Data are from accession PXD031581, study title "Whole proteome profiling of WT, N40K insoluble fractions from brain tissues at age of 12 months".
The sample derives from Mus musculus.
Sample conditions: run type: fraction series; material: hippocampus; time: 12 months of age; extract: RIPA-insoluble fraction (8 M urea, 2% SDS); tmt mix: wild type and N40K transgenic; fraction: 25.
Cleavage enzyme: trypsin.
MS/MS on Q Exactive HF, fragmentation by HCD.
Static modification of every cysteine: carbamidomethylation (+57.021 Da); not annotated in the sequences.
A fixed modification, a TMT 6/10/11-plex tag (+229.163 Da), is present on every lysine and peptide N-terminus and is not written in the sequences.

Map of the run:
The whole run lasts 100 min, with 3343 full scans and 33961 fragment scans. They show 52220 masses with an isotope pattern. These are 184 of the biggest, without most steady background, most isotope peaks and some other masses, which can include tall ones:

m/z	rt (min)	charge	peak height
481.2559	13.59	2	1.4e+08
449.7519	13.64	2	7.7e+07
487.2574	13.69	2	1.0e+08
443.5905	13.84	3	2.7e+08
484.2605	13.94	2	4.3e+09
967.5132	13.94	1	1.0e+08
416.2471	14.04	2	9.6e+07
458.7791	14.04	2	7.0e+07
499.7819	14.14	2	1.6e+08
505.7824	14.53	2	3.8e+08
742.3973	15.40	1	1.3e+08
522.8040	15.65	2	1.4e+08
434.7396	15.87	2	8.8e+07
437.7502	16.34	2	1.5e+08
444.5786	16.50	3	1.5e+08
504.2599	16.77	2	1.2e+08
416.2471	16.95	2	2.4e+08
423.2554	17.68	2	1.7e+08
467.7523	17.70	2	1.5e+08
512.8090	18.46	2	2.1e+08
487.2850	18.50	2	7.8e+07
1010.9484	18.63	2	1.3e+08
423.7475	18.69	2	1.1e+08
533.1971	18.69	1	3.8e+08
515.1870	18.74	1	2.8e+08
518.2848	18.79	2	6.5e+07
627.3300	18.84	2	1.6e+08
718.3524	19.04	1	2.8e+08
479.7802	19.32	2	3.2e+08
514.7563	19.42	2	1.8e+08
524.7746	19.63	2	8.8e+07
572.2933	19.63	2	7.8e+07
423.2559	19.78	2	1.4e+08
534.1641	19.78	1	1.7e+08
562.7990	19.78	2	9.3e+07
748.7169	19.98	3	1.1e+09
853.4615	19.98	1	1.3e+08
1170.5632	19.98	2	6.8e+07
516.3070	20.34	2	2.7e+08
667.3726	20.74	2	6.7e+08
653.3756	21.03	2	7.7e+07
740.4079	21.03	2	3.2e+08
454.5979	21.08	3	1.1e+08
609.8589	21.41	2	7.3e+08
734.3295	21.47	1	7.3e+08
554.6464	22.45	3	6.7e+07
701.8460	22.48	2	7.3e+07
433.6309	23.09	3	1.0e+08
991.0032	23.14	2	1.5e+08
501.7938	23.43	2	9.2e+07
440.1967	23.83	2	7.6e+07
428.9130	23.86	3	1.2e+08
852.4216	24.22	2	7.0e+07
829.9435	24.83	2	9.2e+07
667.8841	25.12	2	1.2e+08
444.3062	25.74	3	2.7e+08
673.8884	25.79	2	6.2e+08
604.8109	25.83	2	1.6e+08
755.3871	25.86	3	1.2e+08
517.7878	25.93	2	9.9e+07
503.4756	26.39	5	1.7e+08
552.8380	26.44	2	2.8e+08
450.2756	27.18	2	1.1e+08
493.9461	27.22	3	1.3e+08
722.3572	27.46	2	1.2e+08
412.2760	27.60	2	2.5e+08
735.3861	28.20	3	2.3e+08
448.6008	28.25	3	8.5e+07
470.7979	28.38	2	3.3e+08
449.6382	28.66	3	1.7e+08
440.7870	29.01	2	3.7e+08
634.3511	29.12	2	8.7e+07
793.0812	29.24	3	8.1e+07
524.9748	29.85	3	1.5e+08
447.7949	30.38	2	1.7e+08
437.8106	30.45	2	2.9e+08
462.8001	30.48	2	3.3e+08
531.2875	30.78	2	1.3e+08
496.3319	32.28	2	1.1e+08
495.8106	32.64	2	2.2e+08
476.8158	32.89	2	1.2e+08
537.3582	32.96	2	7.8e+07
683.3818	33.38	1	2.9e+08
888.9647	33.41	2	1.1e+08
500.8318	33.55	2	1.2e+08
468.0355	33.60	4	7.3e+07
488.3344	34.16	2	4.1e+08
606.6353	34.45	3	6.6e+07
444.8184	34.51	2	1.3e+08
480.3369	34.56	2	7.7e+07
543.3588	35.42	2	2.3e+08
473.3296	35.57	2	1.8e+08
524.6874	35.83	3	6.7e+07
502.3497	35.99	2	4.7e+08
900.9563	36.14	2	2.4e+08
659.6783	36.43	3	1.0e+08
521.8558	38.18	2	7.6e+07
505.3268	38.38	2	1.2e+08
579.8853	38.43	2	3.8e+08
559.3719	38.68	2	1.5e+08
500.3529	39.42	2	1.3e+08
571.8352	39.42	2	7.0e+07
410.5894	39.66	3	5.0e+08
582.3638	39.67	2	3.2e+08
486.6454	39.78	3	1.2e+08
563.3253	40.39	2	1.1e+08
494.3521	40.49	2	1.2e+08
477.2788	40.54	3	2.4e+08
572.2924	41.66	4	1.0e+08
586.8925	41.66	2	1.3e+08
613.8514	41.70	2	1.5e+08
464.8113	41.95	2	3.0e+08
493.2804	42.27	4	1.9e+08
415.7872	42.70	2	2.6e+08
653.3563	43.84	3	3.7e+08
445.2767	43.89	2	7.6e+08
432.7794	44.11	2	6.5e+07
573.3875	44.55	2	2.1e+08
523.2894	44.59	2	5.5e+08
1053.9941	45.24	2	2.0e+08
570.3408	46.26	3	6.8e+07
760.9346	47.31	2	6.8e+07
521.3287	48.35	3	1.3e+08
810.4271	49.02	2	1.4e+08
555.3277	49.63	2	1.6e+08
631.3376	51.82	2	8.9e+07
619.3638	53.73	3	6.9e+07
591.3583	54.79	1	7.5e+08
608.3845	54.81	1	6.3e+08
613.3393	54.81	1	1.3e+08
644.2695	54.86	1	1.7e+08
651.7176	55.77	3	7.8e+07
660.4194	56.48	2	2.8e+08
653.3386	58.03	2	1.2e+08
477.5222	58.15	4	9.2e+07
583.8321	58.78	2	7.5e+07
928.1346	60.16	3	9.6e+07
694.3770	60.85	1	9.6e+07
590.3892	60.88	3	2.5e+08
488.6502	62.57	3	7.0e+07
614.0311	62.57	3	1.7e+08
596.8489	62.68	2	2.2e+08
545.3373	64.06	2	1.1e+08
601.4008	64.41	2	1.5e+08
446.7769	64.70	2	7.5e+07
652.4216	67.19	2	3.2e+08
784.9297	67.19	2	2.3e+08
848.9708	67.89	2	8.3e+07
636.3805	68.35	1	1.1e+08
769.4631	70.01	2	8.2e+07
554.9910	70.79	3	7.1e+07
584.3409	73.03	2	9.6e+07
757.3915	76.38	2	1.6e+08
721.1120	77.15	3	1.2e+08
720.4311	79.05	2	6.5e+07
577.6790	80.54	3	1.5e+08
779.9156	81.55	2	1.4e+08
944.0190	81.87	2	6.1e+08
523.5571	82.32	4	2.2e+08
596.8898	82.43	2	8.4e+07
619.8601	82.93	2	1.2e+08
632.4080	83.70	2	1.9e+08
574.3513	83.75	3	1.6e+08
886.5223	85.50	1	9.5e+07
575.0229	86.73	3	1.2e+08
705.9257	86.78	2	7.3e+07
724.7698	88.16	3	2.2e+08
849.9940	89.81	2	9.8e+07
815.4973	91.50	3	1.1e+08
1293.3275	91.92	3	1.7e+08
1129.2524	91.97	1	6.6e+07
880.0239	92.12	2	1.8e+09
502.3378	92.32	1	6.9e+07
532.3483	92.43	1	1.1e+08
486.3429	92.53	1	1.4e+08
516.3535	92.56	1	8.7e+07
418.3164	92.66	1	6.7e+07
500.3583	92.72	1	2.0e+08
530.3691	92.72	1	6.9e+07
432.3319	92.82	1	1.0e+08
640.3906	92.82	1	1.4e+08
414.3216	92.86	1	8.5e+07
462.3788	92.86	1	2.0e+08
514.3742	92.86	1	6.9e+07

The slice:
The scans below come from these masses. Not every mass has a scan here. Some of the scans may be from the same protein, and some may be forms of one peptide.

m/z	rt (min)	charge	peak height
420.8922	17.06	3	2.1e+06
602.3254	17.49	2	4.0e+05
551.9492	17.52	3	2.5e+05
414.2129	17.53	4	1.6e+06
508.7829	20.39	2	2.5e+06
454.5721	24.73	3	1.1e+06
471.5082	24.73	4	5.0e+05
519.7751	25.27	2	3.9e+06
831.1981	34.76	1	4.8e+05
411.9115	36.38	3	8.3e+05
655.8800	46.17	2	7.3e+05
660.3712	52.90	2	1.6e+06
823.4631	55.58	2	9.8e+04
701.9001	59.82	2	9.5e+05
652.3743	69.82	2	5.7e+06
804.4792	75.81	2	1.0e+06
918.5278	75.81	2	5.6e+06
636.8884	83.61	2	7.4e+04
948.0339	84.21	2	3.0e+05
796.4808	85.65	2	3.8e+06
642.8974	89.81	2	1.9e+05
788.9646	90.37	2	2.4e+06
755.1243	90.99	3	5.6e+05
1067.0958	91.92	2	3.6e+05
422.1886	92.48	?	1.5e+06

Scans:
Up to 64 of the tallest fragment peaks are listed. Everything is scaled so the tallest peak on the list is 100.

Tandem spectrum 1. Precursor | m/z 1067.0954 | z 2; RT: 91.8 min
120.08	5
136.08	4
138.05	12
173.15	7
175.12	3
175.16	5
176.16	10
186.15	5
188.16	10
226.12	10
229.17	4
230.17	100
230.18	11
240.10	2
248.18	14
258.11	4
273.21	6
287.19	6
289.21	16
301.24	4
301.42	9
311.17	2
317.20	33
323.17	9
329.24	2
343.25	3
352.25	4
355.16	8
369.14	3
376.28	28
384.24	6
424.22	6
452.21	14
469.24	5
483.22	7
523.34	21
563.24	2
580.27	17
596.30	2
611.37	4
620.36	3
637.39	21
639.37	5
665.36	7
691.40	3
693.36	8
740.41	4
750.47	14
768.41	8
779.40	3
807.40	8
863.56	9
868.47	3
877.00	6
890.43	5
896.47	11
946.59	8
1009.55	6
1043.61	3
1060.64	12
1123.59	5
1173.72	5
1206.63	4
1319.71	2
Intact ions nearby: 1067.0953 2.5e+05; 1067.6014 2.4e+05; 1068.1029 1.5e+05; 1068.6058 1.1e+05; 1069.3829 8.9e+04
Possible peptides:
  SPPQEQINM[Oxidation]LLNFK [0.99]
Source protein: Ryanodine receptor 2 (Ryr2, E9Q401)
Peak assignments: 120.08 immonium F, 230.17 whole tag, 289.21 a1, 317.20 b1, 323.17 internal-PPQ, 355.16 internal-PQE, 376.28 y1, 452.21 internal-PPQE, 483.22 internal-PQEQ, 523.34 y2, 580.27 internal-PPQEQ, 596.30 internal-PQEQI, 611.37 a4, 620.36 y3-NH3, 637.39 y3, 639.37 b4, 693.36 internal-PPQEQI, 740.41 a5, 750.47 y4, 768.41 b5, 863.56 y5, 868.47 a6, 896.47 b6, 946.59 y6-CH4SO, 1009.55 b7, 1060.64 y7-CH4SO, 1123.59 b8, 1173.72 y8-CH4SO, 1206.63 b9-CH4SO, 1319.71 b10-CH4SO

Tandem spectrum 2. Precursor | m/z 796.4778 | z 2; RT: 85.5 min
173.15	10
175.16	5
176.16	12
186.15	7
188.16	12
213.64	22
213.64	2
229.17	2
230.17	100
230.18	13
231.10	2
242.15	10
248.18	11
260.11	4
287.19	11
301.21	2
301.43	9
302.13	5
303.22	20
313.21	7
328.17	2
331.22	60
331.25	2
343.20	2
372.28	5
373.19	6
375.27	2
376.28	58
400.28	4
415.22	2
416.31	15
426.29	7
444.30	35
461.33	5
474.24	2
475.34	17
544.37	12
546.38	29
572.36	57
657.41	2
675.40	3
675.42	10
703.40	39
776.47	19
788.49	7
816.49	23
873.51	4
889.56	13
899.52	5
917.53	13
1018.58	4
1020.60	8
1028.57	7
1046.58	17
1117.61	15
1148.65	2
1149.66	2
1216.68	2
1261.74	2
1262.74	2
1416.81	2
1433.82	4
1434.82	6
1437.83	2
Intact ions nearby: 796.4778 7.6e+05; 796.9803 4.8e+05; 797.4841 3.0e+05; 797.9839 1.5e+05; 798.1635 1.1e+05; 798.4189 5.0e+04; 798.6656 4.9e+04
Possible peptides:
  TIQMLTEAVK [0.99]
Source protein: Ryanodine receptor 2 (Ryr2, E9Q401)
Peak assignments: 230.17 whole tag, 231.10 internal-TE, 242.15 internal-IQ, 260.11 internal-QM, 302.13 internal-TEA, 303.22 a1, 331.22 b1, 373.19 internal-IQM, 376.28 y1, 415.22 internal-LTEA, 416.31 a2, 426.29 b2-H2O, 444.30 b2, 474.24 internal-QMLT, 475.34 y2, 544.37 a3, 546.38 y3, 572.36 b3, 657.41 y4-H2O, 675.42 y4, 703.40 b4, 776.47 y5, 788.49 a5, 816.49 b5, 889.56 y6, 899.52 b6-H2O, 917.53 b6, 1018.58 a7, 1020.60 y7, 1028.57 b7-H2O, 1046.58 b7, 1117.61 b8, 1148.65 y8, 1149.66 y8 13C, 1216.68 b9, 1261.74 y9, 1262.74 y9 13C

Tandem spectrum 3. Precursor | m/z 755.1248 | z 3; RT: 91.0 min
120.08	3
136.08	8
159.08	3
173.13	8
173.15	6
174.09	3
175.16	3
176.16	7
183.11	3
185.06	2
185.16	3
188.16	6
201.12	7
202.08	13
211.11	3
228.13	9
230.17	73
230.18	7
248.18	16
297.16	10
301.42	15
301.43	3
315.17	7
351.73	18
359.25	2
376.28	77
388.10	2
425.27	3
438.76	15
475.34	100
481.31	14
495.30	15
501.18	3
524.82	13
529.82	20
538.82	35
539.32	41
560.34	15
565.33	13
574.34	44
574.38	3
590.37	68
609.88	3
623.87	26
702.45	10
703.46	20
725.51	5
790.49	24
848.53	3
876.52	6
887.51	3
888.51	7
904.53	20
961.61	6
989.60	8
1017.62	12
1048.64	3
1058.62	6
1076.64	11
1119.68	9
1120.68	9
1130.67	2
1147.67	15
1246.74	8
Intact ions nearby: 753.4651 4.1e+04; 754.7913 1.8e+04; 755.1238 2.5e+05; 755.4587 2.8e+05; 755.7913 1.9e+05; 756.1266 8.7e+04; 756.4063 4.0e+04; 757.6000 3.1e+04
Possible peptides:
  KDSSLSAVLNSIDVK [0.99]
Source protein: Ryanodine receptor 2 (Ryr2, E9Q401)
Peak assignments: 159.08 internal-SA, 173.13 internal-SL-CO, 174.09 internal-NS-CO, 183.11 internal-SL-H2O, 201.12 internal-SL, 202.08 internal-NS, 228.13 internal-LN, 230.17 whole tag, 297.16 internal-LNS-H2O, 315.17 internal-LNS, 351.73 b2(2+), 359.25 y1-NH3, 376.28 y1, 438.76 b4(2+), 475.34 y2, 495.30 b5(2+), 529.82 b6-H2O(2+), 538.82 b6(2+), 539.32 b6(2+) 13C, 565.33 b7-H2O(2+), 574.34 b7(2+), 590.37 y3, 623.87 b8(2+), 702.45 b2, 703.46 y4, 790.49 y5, 848.53 a4, 876.52 b4, 887.51 y6-NH3, 904.53 y6, 961.61 a5, 989.60 b5, 1017.62 y7, 1048.64 a6, 1058.62 b6-H2O, 1076.64 b6, 1119.68 a7, 1120.68 a7 13C, 1147.67 b7, 1246.74 b8

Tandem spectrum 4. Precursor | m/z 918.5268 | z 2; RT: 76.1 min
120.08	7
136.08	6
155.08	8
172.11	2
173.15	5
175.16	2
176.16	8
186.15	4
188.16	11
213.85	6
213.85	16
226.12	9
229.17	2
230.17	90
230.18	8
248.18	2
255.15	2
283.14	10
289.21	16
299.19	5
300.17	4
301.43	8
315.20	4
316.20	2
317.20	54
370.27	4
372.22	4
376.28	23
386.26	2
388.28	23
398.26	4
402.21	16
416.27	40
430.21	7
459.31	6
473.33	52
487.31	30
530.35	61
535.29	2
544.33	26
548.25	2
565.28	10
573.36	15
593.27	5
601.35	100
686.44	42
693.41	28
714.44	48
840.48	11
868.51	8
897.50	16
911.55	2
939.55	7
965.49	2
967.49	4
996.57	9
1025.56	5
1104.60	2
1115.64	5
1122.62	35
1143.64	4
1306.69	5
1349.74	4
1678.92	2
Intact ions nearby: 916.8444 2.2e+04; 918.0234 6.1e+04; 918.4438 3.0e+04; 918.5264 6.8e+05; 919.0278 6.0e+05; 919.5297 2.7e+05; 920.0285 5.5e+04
Possible peptides:
  SVAGGLPGAGFYGPK [0.99]
Source protein: Ryanodine receptor 2 (Ryr2, E9Q401)
Peak assignments: 120.08 immonium F, 136.08 immonium Y, 155.08 internal-PG, 226.12 internal-PGA, 230.17 whole tag, 283.14 internal-PGAG, 289.21 a1, 317.20 b1, 376.28 y1, 388.28 a2, 398.26 b2-H2O, 416.27 b2, 430.21 internal-PGAGF, 459.31 a3, 473.33 y2, 487.31 b3, 530.35 y3, 544.33 b4, 573.36 a5, 593.27 internal-PGAGFY, 601.35 b5, 686.44 a6, 693.41 y4, 714.44 b6, 840.48 y5, 868.51 b8, 897.50 y6, 911.55 a9, 939.55 b9, 996.57 b10, 1025.56 y8, 1115.64 a11, 1122.62 y9, 1143.64 b11, 1306.69 b12, 1349.74 y12

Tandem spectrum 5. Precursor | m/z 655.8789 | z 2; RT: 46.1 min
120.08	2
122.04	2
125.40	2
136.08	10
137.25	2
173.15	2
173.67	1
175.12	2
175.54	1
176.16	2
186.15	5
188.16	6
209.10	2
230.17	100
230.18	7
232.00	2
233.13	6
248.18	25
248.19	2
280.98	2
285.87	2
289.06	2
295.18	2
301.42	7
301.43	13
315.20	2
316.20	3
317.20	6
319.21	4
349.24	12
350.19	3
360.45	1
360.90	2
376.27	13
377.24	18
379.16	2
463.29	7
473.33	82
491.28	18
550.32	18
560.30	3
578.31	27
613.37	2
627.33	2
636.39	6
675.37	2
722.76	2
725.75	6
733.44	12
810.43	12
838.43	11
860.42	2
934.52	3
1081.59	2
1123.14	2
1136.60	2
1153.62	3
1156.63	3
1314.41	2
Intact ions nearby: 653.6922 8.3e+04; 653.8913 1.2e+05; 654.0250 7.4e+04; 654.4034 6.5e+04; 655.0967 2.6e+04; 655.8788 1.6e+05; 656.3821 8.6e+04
Possible peptides:
  FNSPYPK [0.99]
Source protein: Myelin-associated glycoprotein (Mag, P20917)
Peak assignments: 120.08 immonium F, 136.08 immonium Y, 230.17 whole tag, 349.24 a1, 376.27 y1, 377.24 b1, 463.29 a2, 473.33 y2, 491.28 b2, 550.32 a3, 560.30 b3-H2O, 578.31 b3, 636.39 y3, 675.37 b4, 733.44 y4, 810.43 a5, 838.43 b5, 934.52 y6

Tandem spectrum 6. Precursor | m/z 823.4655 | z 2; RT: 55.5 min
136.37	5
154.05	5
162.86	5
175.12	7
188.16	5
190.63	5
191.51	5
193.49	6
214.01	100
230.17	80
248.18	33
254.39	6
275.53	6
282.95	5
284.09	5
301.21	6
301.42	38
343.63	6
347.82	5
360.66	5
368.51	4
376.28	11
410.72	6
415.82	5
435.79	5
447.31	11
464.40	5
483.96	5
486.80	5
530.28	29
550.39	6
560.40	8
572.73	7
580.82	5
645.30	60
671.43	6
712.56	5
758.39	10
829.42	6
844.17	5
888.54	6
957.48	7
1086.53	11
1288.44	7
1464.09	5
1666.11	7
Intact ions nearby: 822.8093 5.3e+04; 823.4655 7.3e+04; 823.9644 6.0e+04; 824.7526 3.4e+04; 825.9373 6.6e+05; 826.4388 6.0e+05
Possible peptides:
  ANDDIAQEIAK [0.99]
Source protein: Protein O-glucosyltransferase 1 (Poglut1, Q8BYB9)
Peak assignments: 230.17 whole tag, 301.21 b1, 376.28 y1, 447.31 y2, 530.28 b3, 560.40 y3, 645.30 b4, 671.43 y4-H2O, 758.39 b5, 829.42 b6, 888.54 y6, 957.48 b7, 1086.53 b8

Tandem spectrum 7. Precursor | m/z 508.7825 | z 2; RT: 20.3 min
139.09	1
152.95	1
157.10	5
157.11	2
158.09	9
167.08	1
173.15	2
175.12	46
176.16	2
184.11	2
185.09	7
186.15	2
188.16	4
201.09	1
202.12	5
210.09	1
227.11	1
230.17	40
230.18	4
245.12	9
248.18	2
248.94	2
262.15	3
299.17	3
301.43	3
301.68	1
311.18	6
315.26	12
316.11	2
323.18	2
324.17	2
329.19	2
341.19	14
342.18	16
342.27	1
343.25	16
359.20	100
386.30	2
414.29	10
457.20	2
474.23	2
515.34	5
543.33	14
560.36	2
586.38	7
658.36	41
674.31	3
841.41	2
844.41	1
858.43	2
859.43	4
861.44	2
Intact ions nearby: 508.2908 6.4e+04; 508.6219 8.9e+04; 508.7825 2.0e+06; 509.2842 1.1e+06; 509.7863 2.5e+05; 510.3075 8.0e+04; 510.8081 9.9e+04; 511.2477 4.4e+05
Possible peptides:
  IAEDPSR [0.90]
  LAEDPSR [0.05]
Leucine and isoleucine cannot be told apart here.
Source protein: Ryanodine receptor 2 (Ryr2, E9Q401)
Peak assignments, taking the likeliest candidate: 157.10 internal-PS-CO, 157.11 y1-H2O, 158.09 y1-NH3, 167.08 internal-PS-H2O, 175.12 y1, 185.09 internal-PS, 201.09 internal-AE, 230.17 whole tag, 245.12 y2-NH3, 262.15 y2, 315.26 a1, 316.11 internal-AED, 341.19 y3-H2O, 342.18 y3-NH3, 343.25 b1, 359.20 y3, 386.30 a2, 414.29 b2, 457.20 y4-NH3, 474.23 y4, 515.34 a3, 543.33 b3, 658.36 b4, 674.31 y6

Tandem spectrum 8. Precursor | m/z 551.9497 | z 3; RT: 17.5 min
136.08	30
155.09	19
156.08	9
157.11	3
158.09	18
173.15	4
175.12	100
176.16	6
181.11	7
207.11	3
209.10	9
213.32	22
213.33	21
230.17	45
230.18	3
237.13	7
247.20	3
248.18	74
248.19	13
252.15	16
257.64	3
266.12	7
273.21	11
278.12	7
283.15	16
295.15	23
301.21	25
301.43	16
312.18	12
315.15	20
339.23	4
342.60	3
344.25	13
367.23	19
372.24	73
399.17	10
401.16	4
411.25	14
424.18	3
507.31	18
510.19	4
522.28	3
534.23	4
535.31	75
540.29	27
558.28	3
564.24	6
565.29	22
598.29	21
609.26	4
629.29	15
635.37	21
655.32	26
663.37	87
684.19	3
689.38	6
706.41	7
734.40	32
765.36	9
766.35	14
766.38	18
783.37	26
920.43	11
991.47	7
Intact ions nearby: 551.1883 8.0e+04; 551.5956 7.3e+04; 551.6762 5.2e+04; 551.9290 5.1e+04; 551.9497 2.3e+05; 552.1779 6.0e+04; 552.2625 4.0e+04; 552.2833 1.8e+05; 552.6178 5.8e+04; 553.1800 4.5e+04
Possible peptides:
  AAYQAHQDEVHR [0.99]
Source protein: Janus kinase and microtubule-interacting protein 1 (Jakmip1, Q8BVL9)
Peak assignments: 136.08 immonium Y, 157.11 y1-H2O, 158.09 y1-NH3, 175.12 y1, 181.11 internal-AH-CO, 209.10 internal-AH, 230.17 whole tag, 237.13 internal-VH, 266.12 internal-HQ, 273.21 a1, 295.15 y2-NH3, 301.21 b1, 312.18 y2, 344.25 a2, 372.24 b2, 411.25 y3, 507.31 a3, 510.19 internal-HQDE, 522.28 y4-H2O, 535.31 b3, 540.29 y4, 635.37 a4, 655.32 y5, 663.37 b4, 706.41 a5, 734.40 b5, 765.36 y6-H2O, 766.35 y6-NH3, 783.37 y6, 920.43 y7, 991.47 y8

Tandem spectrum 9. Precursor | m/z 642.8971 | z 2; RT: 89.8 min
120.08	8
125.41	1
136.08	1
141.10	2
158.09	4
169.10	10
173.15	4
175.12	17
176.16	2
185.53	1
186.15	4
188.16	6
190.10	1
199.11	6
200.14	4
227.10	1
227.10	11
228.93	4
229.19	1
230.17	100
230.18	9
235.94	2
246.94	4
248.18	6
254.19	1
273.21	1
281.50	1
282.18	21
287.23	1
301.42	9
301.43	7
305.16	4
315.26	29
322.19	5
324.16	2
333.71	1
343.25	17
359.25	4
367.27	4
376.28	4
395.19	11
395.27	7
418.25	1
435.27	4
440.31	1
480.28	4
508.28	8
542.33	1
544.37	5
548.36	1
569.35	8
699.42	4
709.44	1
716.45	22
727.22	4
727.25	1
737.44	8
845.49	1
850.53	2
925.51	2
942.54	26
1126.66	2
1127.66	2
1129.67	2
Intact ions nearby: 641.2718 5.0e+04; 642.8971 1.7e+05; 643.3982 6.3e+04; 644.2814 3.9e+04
Possible peptides:
  IPEPALIFR [0.99]
Source protein: Exopolyphosphatase PRUNE1 (Prune1, Q8BIW1)
Peak assignments: 120.08 immonium F, 158.09 y1-NH3, 175.12 y1, 230.17 whole tag, 282.18 internal-PAL, 305.16 y2-NH3, 315.26 a1, 322.19 y2, 324.16 internal-PEP, 343.25 b1, 395.19 internal-PEPA, 395.27 internal-PALI, 418.25 y3-NH3, 435.27 y3, 440.31 b2, 508.28 internal-PEPAL, 542.33 internal-PALIF, 548.36 y4, 569.35 b3, 699.42 y6-NH3, 709.44 a5, 716.45 y6, 737.44 b5, 845.49 y7, 850.53 b6, 925.51 y8-NH3, 942.54 y8

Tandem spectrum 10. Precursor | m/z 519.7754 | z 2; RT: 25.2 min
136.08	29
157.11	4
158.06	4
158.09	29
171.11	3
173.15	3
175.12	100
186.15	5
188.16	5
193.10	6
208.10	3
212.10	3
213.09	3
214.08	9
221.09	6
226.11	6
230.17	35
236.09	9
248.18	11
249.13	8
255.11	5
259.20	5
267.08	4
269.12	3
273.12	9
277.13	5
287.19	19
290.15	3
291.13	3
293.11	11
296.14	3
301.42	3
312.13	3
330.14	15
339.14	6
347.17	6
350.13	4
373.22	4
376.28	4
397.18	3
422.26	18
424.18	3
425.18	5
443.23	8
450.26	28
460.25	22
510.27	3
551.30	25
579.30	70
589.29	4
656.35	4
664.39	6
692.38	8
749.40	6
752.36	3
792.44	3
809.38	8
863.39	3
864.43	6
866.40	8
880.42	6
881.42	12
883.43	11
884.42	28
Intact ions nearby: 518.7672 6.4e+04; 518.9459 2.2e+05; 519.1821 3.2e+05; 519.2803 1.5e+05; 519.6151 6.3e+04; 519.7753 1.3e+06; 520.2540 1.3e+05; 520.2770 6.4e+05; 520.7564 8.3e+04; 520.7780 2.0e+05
Possible peptides:
  GYEIGDR [0.99]
Source protein: Synaptic vesicle membrane protein VAT-1 homolog-like (Vat1l, Q80TB8)
Peak assignments: 136.08 immonium Y, 157.11 y1-H2O, 158.09 y1-NH3, 171.11 internal-IG, 175.12 y1, 230.17 whole tag, 259.20 a1, 273.12 y2-NH3, 287.19 b1, 290.15 y2, 293.11 internal-YE, 330.14 y3-NH3, 347.17 y3, 422.26 a2, 443.23 y4-NH3, 450.26 b2, 460.25 y4, 551.30 a3, 579.30 b3, 589.29 y5, 664.39 a4, 692.38 b4, 749.40 b5, 752.36 y6, 864.43 b6

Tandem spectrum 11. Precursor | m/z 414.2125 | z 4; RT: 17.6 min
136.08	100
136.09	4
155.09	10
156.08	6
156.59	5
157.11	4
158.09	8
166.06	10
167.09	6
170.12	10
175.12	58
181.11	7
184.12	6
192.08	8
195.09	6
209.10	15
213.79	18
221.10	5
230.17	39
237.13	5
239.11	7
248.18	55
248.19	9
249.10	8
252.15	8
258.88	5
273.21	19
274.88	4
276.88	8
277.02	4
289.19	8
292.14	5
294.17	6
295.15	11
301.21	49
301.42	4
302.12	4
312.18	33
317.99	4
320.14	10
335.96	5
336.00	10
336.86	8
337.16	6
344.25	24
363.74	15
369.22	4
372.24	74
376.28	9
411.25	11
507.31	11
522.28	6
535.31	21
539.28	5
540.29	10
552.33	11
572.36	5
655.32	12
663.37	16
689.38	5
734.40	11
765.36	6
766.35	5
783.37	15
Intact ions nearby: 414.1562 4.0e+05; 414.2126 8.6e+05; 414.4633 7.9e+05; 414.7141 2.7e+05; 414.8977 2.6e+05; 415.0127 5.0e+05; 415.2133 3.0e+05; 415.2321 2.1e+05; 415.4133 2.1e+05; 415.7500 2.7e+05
The same neutral mass as scan 8, at another charge and at about the same time. Recurring here: scan 8's b4, b5, y1, y2, y3, y4, y5 and y6.
Possible peptides:
  AAYQAHQDEVHR [0.99]
Source protein: Janus kinase and microtubule-interacting protein 1 (Jakmip1, Q8BVL9)
Peak assignments: 136.08 immonium Y, 156.59 y2(2+), 157.11 y1-H2O, 158.09 y1-NH3, 175.12 y1, 181.11 internal-AH-CO, 209.10 internal-AH, 230.17 whole tag, 237.13 internal-VH, 273.21 a1, 294.17 y2-H2O, 295.15 y2-NH3, 301.21 b1, 312.18 y2, 337.16 internal-QAH, 344.25 a2, 372.24 b2, 411.25 y3, 507.31 a3, 522.28 y4-H2O, 535.31 b3, 540.29 y4, 655.32 y5, 663.37 b4, 734.40 b5, 765.36 y6-H2O, 766.35 y6-NH3, 783.37 y6

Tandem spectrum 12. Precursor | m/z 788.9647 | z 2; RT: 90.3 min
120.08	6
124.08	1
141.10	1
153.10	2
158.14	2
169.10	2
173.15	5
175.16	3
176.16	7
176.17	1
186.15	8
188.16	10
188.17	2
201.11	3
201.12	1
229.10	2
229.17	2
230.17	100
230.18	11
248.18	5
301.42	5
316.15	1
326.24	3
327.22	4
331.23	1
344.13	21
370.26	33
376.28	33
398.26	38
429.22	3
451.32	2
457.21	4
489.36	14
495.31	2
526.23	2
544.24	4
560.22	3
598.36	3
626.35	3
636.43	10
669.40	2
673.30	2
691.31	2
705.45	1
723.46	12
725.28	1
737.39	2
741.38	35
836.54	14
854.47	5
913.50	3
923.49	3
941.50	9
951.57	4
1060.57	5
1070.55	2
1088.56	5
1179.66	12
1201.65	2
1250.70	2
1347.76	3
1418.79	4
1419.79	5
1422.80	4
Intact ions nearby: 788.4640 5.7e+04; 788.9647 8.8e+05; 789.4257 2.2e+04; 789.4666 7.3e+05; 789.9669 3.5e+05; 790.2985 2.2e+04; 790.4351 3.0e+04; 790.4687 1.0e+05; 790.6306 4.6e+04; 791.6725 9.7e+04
Possible peptides:
  PAPMDLSFIK [0.99]
Source protein: Ryanodine receptor 2 (Ryr2, E9Q401)
Peak assignments: 120.08 immonium F, 141.10 internal-AP-CO, 169.10 internal-AP, 201.11 internal-PM-CO, 201.12 internal-LS, 229.10 internal-PM, 230.17 whole tag, 316.15 internal-DLS, 327.22 b1, 344.13 internal-PMD, 370.26 a2, 376.28 y1, 398.26 b2, 457.21 internal-PMDL, 489.36 y2, 495.31 b3, 544.24 internal-PMDLS, 598.36 a4, 626.35 b4, 636.43 y3, 691.31 internal-PMDLSF, 705.45 y4-H2O, 723.46 y4, 741.38 b5, 836.54 y5, 854.47 b6, 913.50 a7, 923.49 b7-H2O, 941.50 b7, 951.57 y6, 1060.57 a8, 1070.55 b8-H2O, 1088.56 b8, 1179.66 y8, 1201.65 b9, 1250.70 y9

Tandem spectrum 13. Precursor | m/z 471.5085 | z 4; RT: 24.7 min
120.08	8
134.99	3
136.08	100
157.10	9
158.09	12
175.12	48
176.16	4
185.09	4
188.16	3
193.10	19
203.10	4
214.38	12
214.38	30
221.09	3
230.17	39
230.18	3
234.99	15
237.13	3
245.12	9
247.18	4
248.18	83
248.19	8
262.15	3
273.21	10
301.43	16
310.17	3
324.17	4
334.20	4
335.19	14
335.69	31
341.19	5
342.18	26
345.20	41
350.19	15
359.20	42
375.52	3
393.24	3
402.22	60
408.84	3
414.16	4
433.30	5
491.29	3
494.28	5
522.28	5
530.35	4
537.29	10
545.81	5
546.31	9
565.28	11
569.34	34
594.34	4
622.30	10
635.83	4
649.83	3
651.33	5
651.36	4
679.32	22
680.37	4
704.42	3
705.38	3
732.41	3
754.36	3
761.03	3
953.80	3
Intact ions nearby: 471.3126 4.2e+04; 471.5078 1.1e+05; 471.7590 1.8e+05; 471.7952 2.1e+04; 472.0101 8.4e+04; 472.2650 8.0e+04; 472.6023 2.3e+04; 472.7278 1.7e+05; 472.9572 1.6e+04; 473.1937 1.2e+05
Possible peptides:
  DGYGGPPRREPLPSR [0.99]
Source protein: RNA-binding motif protein, X chromosome (Rbmx, Q9WV02)
Peak assignments: 136.08 immonium Y, 157.10 internal-PS-CO, 158.09 y1-NH3, 175.12 y1, 185.09 internal-PS, 193.10 internal-GY-CO, 221.09 internal-GY, 230.17 whole tag, 245.12 y2-NH3, 262.15 y2, 341.19 y3-H2O, 342.18 y3-NH3, 345.20 b1, 359.20 y3, 402.22 b2, 537.29 a3, 545.81 y9-NH3(2+), 565.28 b3, 569.34 y5, 594.34 y10-NH3(2+), 622.30 b4, 651.33 a5, 651.36 y12-NH3(2+), 679.32 b5, 680.37 y6-H2O

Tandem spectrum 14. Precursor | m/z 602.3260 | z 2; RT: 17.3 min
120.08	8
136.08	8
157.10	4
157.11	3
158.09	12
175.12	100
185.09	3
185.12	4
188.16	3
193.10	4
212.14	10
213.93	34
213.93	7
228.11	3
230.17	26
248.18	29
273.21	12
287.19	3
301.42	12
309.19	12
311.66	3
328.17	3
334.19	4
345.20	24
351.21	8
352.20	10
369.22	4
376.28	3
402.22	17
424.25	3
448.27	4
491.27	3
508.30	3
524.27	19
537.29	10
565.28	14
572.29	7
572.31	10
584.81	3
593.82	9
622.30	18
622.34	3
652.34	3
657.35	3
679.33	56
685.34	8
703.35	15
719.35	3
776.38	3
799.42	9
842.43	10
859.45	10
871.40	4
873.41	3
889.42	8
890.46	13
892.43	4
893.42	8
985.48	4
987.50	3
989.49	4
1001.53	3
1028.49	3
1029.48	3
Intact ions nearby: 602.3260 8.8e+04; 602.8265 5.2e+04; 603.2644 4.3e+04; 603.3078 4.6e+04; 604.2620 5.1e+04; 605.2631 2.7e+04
Compared with scan 13, this peptide measures about 679.37 Da lighter. The peaks in common include that scan's b1, b2, b3, b4, b5 and y1.
Possible peptides:
  DGYGGPPRR [0.99]
Source protein: RNA-binding motif protein, X chromosome (Rbmx, Q9WV02)
Peak assignments: 136.08 immonium Y, 157.11 y1-H2O, 158.09 y1-NH3, 175.12 y1, 230.17 whole tag, 345.20 b1, 351.21 internal-PPR, 402.22 b2, 508.30 y4-NH3, 537.29 a3, 565.28 b3, 593.82 precursor-NH3(2+), 622.30 b4, 622.34 y6-NH3, 679.33 b5, 776.38 b6, 842.43 y8-NH3, 859.45 y8

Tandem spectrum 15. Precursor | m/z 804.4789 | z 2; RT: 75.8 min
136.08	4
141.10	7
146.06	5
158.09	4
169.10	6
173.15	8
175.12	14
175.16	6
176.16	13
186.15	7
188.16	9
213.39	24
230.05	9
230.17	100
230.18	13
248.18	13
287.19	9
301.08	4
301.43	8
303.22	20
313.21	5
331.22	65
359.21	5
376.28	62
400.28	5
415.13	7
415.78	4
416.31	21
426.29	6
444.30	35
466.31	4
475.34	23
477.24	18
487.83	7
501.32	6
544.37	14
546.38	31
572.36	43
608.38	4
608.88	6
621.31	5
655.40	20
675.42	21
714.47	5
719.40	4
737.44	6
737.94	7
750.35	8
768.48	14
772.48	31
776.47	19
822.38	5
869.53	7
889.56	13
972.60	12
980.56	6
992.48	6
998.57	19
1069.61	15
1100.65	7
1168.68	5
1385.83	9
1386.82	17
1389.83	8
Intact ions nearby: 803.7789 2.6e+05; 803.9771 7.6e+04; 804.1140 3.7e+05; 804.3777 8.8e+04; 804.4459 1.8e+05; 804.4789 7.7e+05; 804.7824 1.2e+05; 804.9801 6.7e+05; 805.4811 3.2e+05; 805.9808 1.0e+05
Relative to scan 2, the neutral mass is about 16.00 Da heavier. Shared peaks include scan 2's b2, b3, y1, y2, y3, y4, y5 and y6. Moved by the same mass: that scan's b4 to 719.40.
Possible peptides:
  TIQM[Oxidation]LTEAVK [0.99]
Source protein: Ryanodine receptor 2 (Ryr2, E9Q401)
Peak assignments: 230.17 whole tag, 303.22 a1, 331.22 b1, 376.28 y1, 416.31 a2, 426.29 b2-H2O, 444.30 b2, 475.34 y2, 544.37 a3, 546.38 y3, 572.36 b3, 655.40 b4-CH4SO, 675.42 y4, 719.40 b4, 768.48 b5-CH4SO, 772.48 precursor-CH4SO(2+), 776.47 y5, 869.53 b6-CH4SO, 889.56 y6, 972.60 y7-CH4SO, 998.57 b7-CH4SO, 1069.61 b8-CH4SO, 1100.65 y8-CH4SO, 1168.68 b9-CH4SO

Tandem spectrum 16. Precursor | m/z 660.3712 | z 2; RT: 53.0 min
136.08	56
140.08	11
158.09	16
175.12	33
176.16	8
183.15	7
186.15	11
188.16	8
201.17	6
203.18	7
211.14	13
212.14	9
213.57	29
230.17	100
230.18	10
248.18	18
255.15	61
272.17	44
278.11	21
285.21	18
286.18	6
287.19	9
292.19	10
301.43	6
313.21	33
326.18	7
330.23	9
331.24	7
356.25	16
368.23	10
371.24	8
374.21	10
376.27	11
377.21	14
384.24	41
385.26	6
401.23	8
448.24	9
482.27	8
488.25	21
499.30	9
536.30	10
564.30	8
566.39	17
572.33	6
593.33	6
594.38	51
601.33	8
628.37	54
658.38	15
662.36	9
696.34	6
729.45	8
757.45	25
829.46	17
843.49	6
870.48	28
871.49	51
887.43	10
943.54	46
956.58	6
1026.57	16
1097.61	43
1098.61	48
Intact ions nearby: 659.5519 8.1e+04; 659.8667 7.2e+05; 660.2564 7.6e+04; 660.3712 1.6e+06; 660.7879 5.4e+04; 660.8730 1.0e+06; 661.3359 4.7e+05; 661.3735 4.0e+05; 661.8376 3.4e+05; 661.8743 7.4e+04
Possible peptides:
  M[Oxidation]APLYNLPR [0.99]
Source protein: Ryanodine receptor 2 (Ryr2, E9Q401) (or a close relative)
Peak assignments: 136.08 immonium Y, 158.09 y1-NH3, 175.12 y1, 230.17 whole tag, 255.15 y2-NH3, 272.17 y2, 368.23 y3-NH3, 374.21 internal-PLY, 377.21 b1, 384.24 b2-CH4SO, 385.26 y3, 448.24 b2, 482.27 y4-NH3, 488.25 internal-PLYN, 499.30 y4, 594.38 b4-CH4SO, 601.33 internal-PLYNL, 628.37 precursor-CH4SO(2+), 658.38 b4, 662.36 y5, 757.45 b5-CH4SO, 871.49 b6-CH4SO, 943.54 y8

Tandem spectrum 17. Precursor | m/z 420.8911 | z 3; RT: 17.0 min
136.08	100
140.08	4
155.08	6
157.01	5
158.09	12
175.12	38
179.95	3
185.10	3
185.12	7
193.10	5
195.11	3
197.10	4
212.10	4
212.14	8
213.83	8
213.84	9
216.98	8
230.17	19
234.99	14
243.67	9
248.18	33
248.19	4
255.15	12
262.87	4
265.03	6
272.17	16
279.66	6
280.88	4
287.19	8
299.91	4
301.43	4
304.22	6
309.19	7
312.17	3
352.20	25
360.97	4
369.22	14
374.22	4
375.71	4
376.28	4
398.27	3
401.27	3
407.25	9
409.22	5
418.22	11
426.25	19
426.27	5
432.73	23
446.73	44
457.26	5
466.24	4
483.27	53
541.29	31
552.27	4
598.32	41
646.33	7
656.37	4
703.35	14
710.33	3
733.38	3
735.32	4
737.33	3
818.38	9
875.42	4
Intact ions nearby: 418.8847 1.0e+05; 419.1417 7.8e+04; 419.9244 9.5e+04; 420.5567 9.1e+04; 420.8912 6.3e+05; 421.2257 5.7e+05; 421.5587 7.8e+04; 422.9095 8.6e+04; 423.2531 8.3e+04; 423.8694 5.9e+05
Possible peptides:
  GRDGYGGPPR [0.90]
Source protein: RNA-binding motif protein, X chromosome (Rbmx, Q9WV02)
Peak assignments: 136.08 immonium Y, 155.08 internal-GP, 158.09 y1-NH3, 175.12 y1, 185.12 y3(2+), 195.11 internal-PP, 212.10 internal-GGP, 230.17 whole tag, 255.15 y2-NH3, 272.17 y2, 279.66 b3(2+), 287.19 b1, 352.20 y3-NH3, 369.22 y3, 409.22 y4-NH3, 418.22 b6(2+), 426.25 y4, 426.27 b2-NH3, 446.73 b7(2+), 466.24 y5-NH3, 483.27 y5, 541.29 b3-NH3, 598.32 b4-NH3, 646.33 y6, 703.35 y7, 818.38 y8, 875.42 b7-NH3

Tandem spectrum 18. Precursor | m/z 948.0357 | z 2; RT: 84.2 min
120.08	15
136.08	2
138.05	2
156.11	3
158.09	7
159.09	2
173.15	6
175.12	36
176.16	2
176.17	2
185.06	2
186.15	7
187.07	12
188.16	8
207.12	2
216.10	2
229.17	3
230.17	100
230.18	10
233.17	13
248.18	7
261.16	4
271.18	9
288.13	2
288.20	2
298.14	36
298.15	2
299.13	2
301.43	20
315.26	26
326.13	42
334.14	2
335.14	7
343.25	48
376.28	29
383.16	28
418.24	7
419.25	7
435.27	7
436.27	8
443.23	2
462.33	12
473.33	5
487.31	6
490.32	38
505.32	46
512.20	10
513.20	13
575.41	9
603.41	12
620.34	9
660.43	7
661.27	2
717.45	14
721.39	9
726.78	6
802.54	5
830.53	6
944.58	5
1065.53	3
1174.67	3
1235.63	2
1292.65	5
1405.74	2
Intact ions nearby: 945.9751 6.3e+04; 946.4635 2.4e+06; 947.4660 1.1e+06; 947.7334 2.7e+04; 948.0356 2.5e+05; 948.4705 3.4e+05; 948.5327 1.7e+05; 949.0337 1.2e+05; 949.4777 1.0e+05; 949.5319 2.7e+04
Possible peptides:
  LFIGGLNTETN[Deamidated]EK [0.99]
Source protein: RNA-binding motif protein, X chromosome (Rbmx, Q9WV02) (or a close relative)
Peak assignments: 120.08 immonium F, 216.10 internal-NT, 230.17 whole tag, 233.17 internal-FI-CO, 261.16 internal-FI, 315.26 a1, 343.25 b1, 376.28 y1, 462.33 a2, 487.31 y2-H2O, 490.32 b2, 505.32 y2, 575.41 a3, 603.41 b3, 620.34 y3, 660.43 b4, 717.45 b5, 721.39 y4, 802.54 a6, 830.53 b6, 944.58 b7, 1065.53 y7, 1174.67 b9, 1235.63 y9, 1292.65 y10, 1405.74 y11

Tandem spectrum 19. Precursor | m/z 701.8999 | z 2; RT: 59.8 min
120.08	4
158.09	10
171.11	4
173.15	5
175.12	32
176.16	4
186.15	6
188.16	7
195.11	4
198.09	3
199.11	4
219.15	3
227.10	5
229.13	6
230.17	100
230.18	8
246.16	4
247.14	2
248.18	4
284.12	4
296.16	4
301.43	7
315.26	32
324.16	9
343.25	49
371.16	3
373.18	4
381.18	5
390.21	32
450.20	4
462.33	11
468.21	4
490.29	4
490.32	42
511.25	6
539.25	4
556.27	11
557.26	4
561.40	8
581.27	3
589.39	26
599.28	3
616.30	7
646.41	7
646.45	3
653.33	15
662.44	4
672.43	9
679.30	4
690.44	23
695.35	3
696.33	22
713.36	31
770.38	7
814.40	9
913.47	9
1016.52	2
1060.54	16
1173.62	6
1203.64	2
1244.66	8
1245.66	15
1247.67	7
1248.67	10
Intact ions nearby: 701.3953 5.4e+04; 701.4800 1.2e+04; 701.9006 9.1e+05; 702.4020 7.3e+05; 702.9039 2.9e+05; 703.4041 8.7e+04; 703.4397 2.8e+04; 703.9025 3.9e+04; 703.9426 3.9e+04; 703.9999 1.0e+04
Possible peptides:
  LFVTPPEGSAR [0.99]
Source protein: Ensconsin (Map7, O88735)
Peak assignments: 120.08 immonium F, 158.09 y1-NH3, 171.11 internal-TP-CO, 175.12 y1, 195.11 internal-PP, 199.11 internal-TP, 219.15 internal-FV-CO, 227.10 internal-PE, 229.13 y2-NH3, 230.17 whole tag, 246.16 y2, 247.14 internal-FV, 284.12 internal-PEG, 296.16 internal-TPP, 315.26 a1, 324.16 internal-PPE, 343.25 b1, 371.16 internal-PEGS, 373.18 y4-NH3, 381.18 internal-PPEG, 390.21 y4, 462.33 a2, 468.21 internal-PPEGS, 490.32 b2, 539.25 internal-PPEGSA, 561.40 a3, 589.39 b3, 599.28 y6-NH3, 616.30 y6, 662.44 a4, 672.43 b4-H2O, 690.44 b4, 695.35 y7-H2O, 696.33 y7-NH3, 713.36 y7, 814.40 y8, 913.47 y9, 1060.54 y10

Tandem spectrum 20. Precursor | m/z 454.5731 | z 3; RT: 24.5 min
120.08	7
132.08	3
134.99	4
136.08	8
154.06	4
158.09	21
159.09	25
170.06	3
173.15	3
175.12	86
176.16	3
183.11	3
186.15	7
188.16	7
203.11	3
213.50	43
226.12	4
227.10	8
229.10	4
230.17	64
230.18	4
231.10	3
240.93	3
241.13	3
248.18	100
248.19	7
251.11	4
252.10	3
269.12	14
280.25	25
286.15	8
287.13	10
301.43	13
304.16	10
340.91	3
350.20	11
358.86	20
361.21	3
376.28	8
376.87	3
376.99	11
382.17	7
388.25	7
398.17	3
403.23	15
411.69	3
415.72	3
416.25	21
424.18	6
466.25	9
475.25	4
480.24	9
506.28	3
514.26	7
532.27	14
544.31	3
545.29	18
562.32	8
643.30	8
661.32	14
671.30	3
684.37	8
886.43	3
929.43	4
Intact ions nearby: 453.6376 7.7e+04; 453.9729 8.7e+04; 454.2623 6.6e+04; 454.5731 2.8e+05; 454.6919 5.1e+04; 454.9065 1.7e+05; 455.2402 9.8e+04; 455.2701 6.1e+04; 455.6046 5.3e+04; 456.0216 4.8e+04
Possible peptides:
  WEREEVER [0.99]
Source protein: Ensconsin (Map7, O88735)
Peak assignments: 158.09 y1-NH3, 159.09 immonium W, 175.12 y1, 230.17 whole tag, 286.15 y2-H2O, 287.13 y2-NH3, 304.16 y2, 388.25 a1, 403.23 y3, 415.72 b4(2+), 416.25 b1, 480.24 b5(2+), 514.26 y4-H2O, 532.27 y4, 545.29 b2, 643.30 y5-H2O, 661.32 y5, 684.37 b3-NH3, 929.43 y7-NH3

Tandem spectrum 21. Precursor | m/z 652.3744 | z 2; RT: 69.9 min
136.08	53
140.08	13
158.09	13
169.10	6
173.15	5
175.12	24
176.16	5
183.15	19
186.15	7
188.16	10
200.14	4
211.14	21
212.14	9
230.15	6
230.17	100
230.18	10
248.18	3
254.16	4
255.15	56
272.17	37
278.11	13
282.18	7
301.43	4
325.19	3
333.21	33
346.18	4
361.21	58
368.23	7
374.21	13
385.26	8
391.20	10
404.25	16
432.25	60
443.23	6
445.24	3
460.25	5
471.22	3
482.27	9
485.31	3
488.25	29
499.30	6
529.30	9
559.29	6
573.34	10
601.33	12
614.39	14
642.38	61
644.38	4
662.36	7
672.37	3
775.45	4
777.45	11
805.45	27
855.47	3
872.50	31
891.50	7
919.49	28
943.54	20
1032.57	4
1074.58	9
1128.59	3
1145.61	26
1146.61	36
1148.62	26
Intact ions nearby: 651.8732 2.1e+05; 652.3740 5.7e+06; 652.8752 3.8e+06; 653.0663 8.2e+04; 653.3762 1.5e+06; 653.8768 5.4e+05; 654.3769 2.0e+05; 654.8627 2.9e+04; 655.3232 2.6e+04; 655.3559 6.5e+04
Against scan 16, the neutral mass is about 15.99 Da lighter. Shared peaks include that scan's y1, y2, y3, y4, y5 and y8. Shifted by that mass: scan 16's b1 to 361.21, b2 to 432.25, b4 to 642.38.
Possible peptides:
  MAPLYNLPR [0.99]
Source protein: Ryanodine receptor 2 (Ryr2, E9Q401) (or a close relative)
Peak assignments: 136.08 immonium Y, 158.09 y1-NH3, 169.10 internal-AP, 175.12 y1, 183.15 internal-PL-CO, 211.14 internal-PL, 230.17 whole tag, 254.16 y2-H2O, 255.15 y2-NH3, 272.17 y2, 278.11 internal-YN, 282.18 internal-APL, 325.19 internal-NLP, 333.21 a1, 361.21 b1, 368.23 y3-NH3, 374.21 internal-PLY, 385.26 y3, 391.20 internal-LYN, 404.25 a2, 432.25 b2, 445.24 internal-APLY, 482.27 y4-NH3, 488.25 internal-PLYN, 499.30 y4, 529.30 b3, 601.33 internal-PLYNL, 614.39 a4, 642.38 b4, 662.36 y5, 775.45 y6, 777.45 a5, 805.45 b5, 855.47 y7-NH3, 872.50 y7, 891.50 a6, 919.49 b6, 943.54 y8, 1032.57 b7

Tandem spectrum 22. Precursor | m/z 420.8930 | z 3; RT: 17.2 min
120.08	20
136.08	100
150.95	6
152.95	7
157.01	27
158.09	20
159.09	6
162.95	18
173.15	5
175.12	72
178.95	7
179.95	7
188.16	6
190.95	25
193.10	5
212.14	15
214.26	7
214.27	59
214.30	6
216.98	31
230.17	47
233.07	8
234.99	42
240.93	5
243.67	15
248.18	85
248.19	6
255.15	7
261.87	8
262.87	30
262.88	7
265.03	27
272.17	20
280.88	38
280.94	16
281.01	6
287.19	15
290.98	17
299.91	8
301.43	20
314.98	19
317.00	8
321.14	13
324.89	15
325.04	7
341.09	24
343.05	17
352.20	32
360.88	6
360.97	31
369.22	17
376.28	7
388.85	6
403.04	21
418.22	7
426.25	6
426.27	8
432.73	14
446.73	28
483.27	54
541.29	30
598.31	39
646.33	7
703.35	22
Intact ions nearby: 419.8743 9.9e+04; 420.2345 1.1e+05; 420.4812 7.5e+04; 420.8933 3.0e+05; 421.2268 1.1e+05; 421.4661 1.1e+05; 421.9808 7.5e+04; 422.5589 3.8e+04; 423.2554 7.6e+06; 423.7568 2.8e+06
Same precursor as scan 17 and at about the same time. Shared peaks include scan 17's b7(2+), y1, y2, y3, y4, y5, y6 and y7.
Possible peptides:
  GRDGYGGPPR [0.99]
Source protein: RNA-binding motif protein, X chromosome (Rbmx, Q9WV02)
Peak assignments: 136.08 immonium Y, 158.09 y1-NH3, 175.12 y1, 230.17 whole tag, 255.15 y2-NH3, 272.17 y2, 287.19 b1, 352.20 y3-NH3, 369.22 y3, 418.22 b6(2+), 426.25 y4, 426.27 b2-NH3, 446.73 b7(2+), 483.27 y5, 541.29 b3-NH3, 598.31 b4-NH3, 646.33 y6, 703.35 y7

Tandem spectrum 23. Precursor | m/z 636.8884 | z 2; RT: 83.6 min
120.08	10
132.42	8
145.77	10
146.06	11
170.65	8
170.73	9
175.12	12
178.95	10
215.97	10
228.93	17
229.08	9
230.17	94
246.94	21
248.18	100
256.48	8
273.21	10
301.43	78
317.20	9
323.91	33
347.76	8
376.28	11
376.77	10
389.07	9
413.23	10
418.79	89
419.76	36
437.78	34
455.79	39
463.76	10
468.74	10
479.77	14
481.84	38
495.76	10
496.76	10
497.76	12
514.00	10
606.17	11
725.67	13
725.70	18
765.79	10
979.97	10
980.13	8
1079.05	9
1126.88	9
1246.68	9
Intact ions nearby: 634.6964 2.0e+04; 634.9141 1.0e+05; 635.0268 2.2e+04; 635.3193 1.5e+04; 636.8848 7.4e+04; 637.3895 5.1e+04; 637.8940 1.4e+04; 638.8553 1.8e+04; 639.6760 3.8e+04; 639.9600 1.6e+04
Possible peptides: unassigned

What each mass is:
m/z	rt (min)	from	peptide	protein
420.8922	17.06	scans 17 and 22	GRDGYGGPPR	Rbmx
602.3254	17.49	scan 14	DGYGGPPRR	Rbmx
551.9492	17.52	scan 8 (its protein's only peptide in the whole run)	AAYQAHQDEVHR	Jakmip1 (rests on one peptide)
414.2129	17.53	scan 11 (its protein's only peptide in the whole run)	AAYQAHQDEVHR	Jakmip1 (rests on one peptide)
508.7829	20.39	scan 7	IAEDPSR	Ryr2
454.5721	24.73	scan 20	WEREEVER	Map7
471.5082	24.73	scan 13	DGYGGPPRREPLPSR	Rbmx
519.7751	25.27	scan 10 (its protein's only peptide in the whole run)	GYEIGDR	Vat1l (rests on one peptide)
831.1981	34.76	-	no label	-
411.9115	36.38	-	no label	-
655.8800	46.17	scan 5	FNSPYPK	Mag
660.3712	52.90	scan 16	M[Oxidation]APLYNLPR	Ryr2 (or a close relative)
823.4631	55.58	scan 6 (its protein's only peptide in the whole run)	ANDDIAQEIAK	Poglut1 (rests on one peptide)
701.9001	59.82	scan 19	LFVTPPEGSAR	Map7
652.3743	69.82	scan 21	MAPLYNLPR	Ryr2 (or a close relative)
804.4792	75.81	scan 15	TIQM[Oxidation]LTEAVK	Ryr2
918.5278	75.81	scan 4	SVAGGLPGAGFYGPK	Ryr2
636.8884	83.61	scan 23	no label	-
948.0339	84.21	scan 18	LFIGGLNTETN[Deamidated]EK	Rbmx (or a close relative)
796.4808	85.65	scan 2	TIQMLTEAVK	Ryr2
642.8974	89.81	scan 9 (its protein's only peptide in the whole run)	IPEPALIFR	Prune1 (rests on one peptide)
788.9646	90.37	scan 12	PAPMDLSFIK	Ryr2
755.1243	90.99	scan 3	KDSSLSAVLNSIDVK	Ryr2
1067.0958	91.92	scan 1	SPPQEQINM[Oxidation]LLNFK	Ryr2
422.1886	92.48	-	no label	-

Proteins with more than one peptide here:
- Scans 1, 2, 3, 4, 7, 12, 15, 16 and 21: 7 peptides of Ryanodine receptor 2 (Ryr2, E9Q401). These scans cover residues 978-987, 1317-1331, 1792-1801, 1966-1979, 2352-2358, 3604-3612 and 4689-4703 of its 4966 residues. 1 of the peptides could also come from a close relative.
- Scans 13, 14, 17, 18 and 22: 4 peptides of RNA-binding motif protein, X chromosome (Rbmx, Q9WV02). These scans cover residues 10-22 and 186-202 of its 391 residues. 1 of the peptides could also come from a close relative.
- Scans 19 and 20: 2 peptides of Ensconsin (Map7, O88735). These scans cover residues 274-284 and 539-546 of its 730 residues.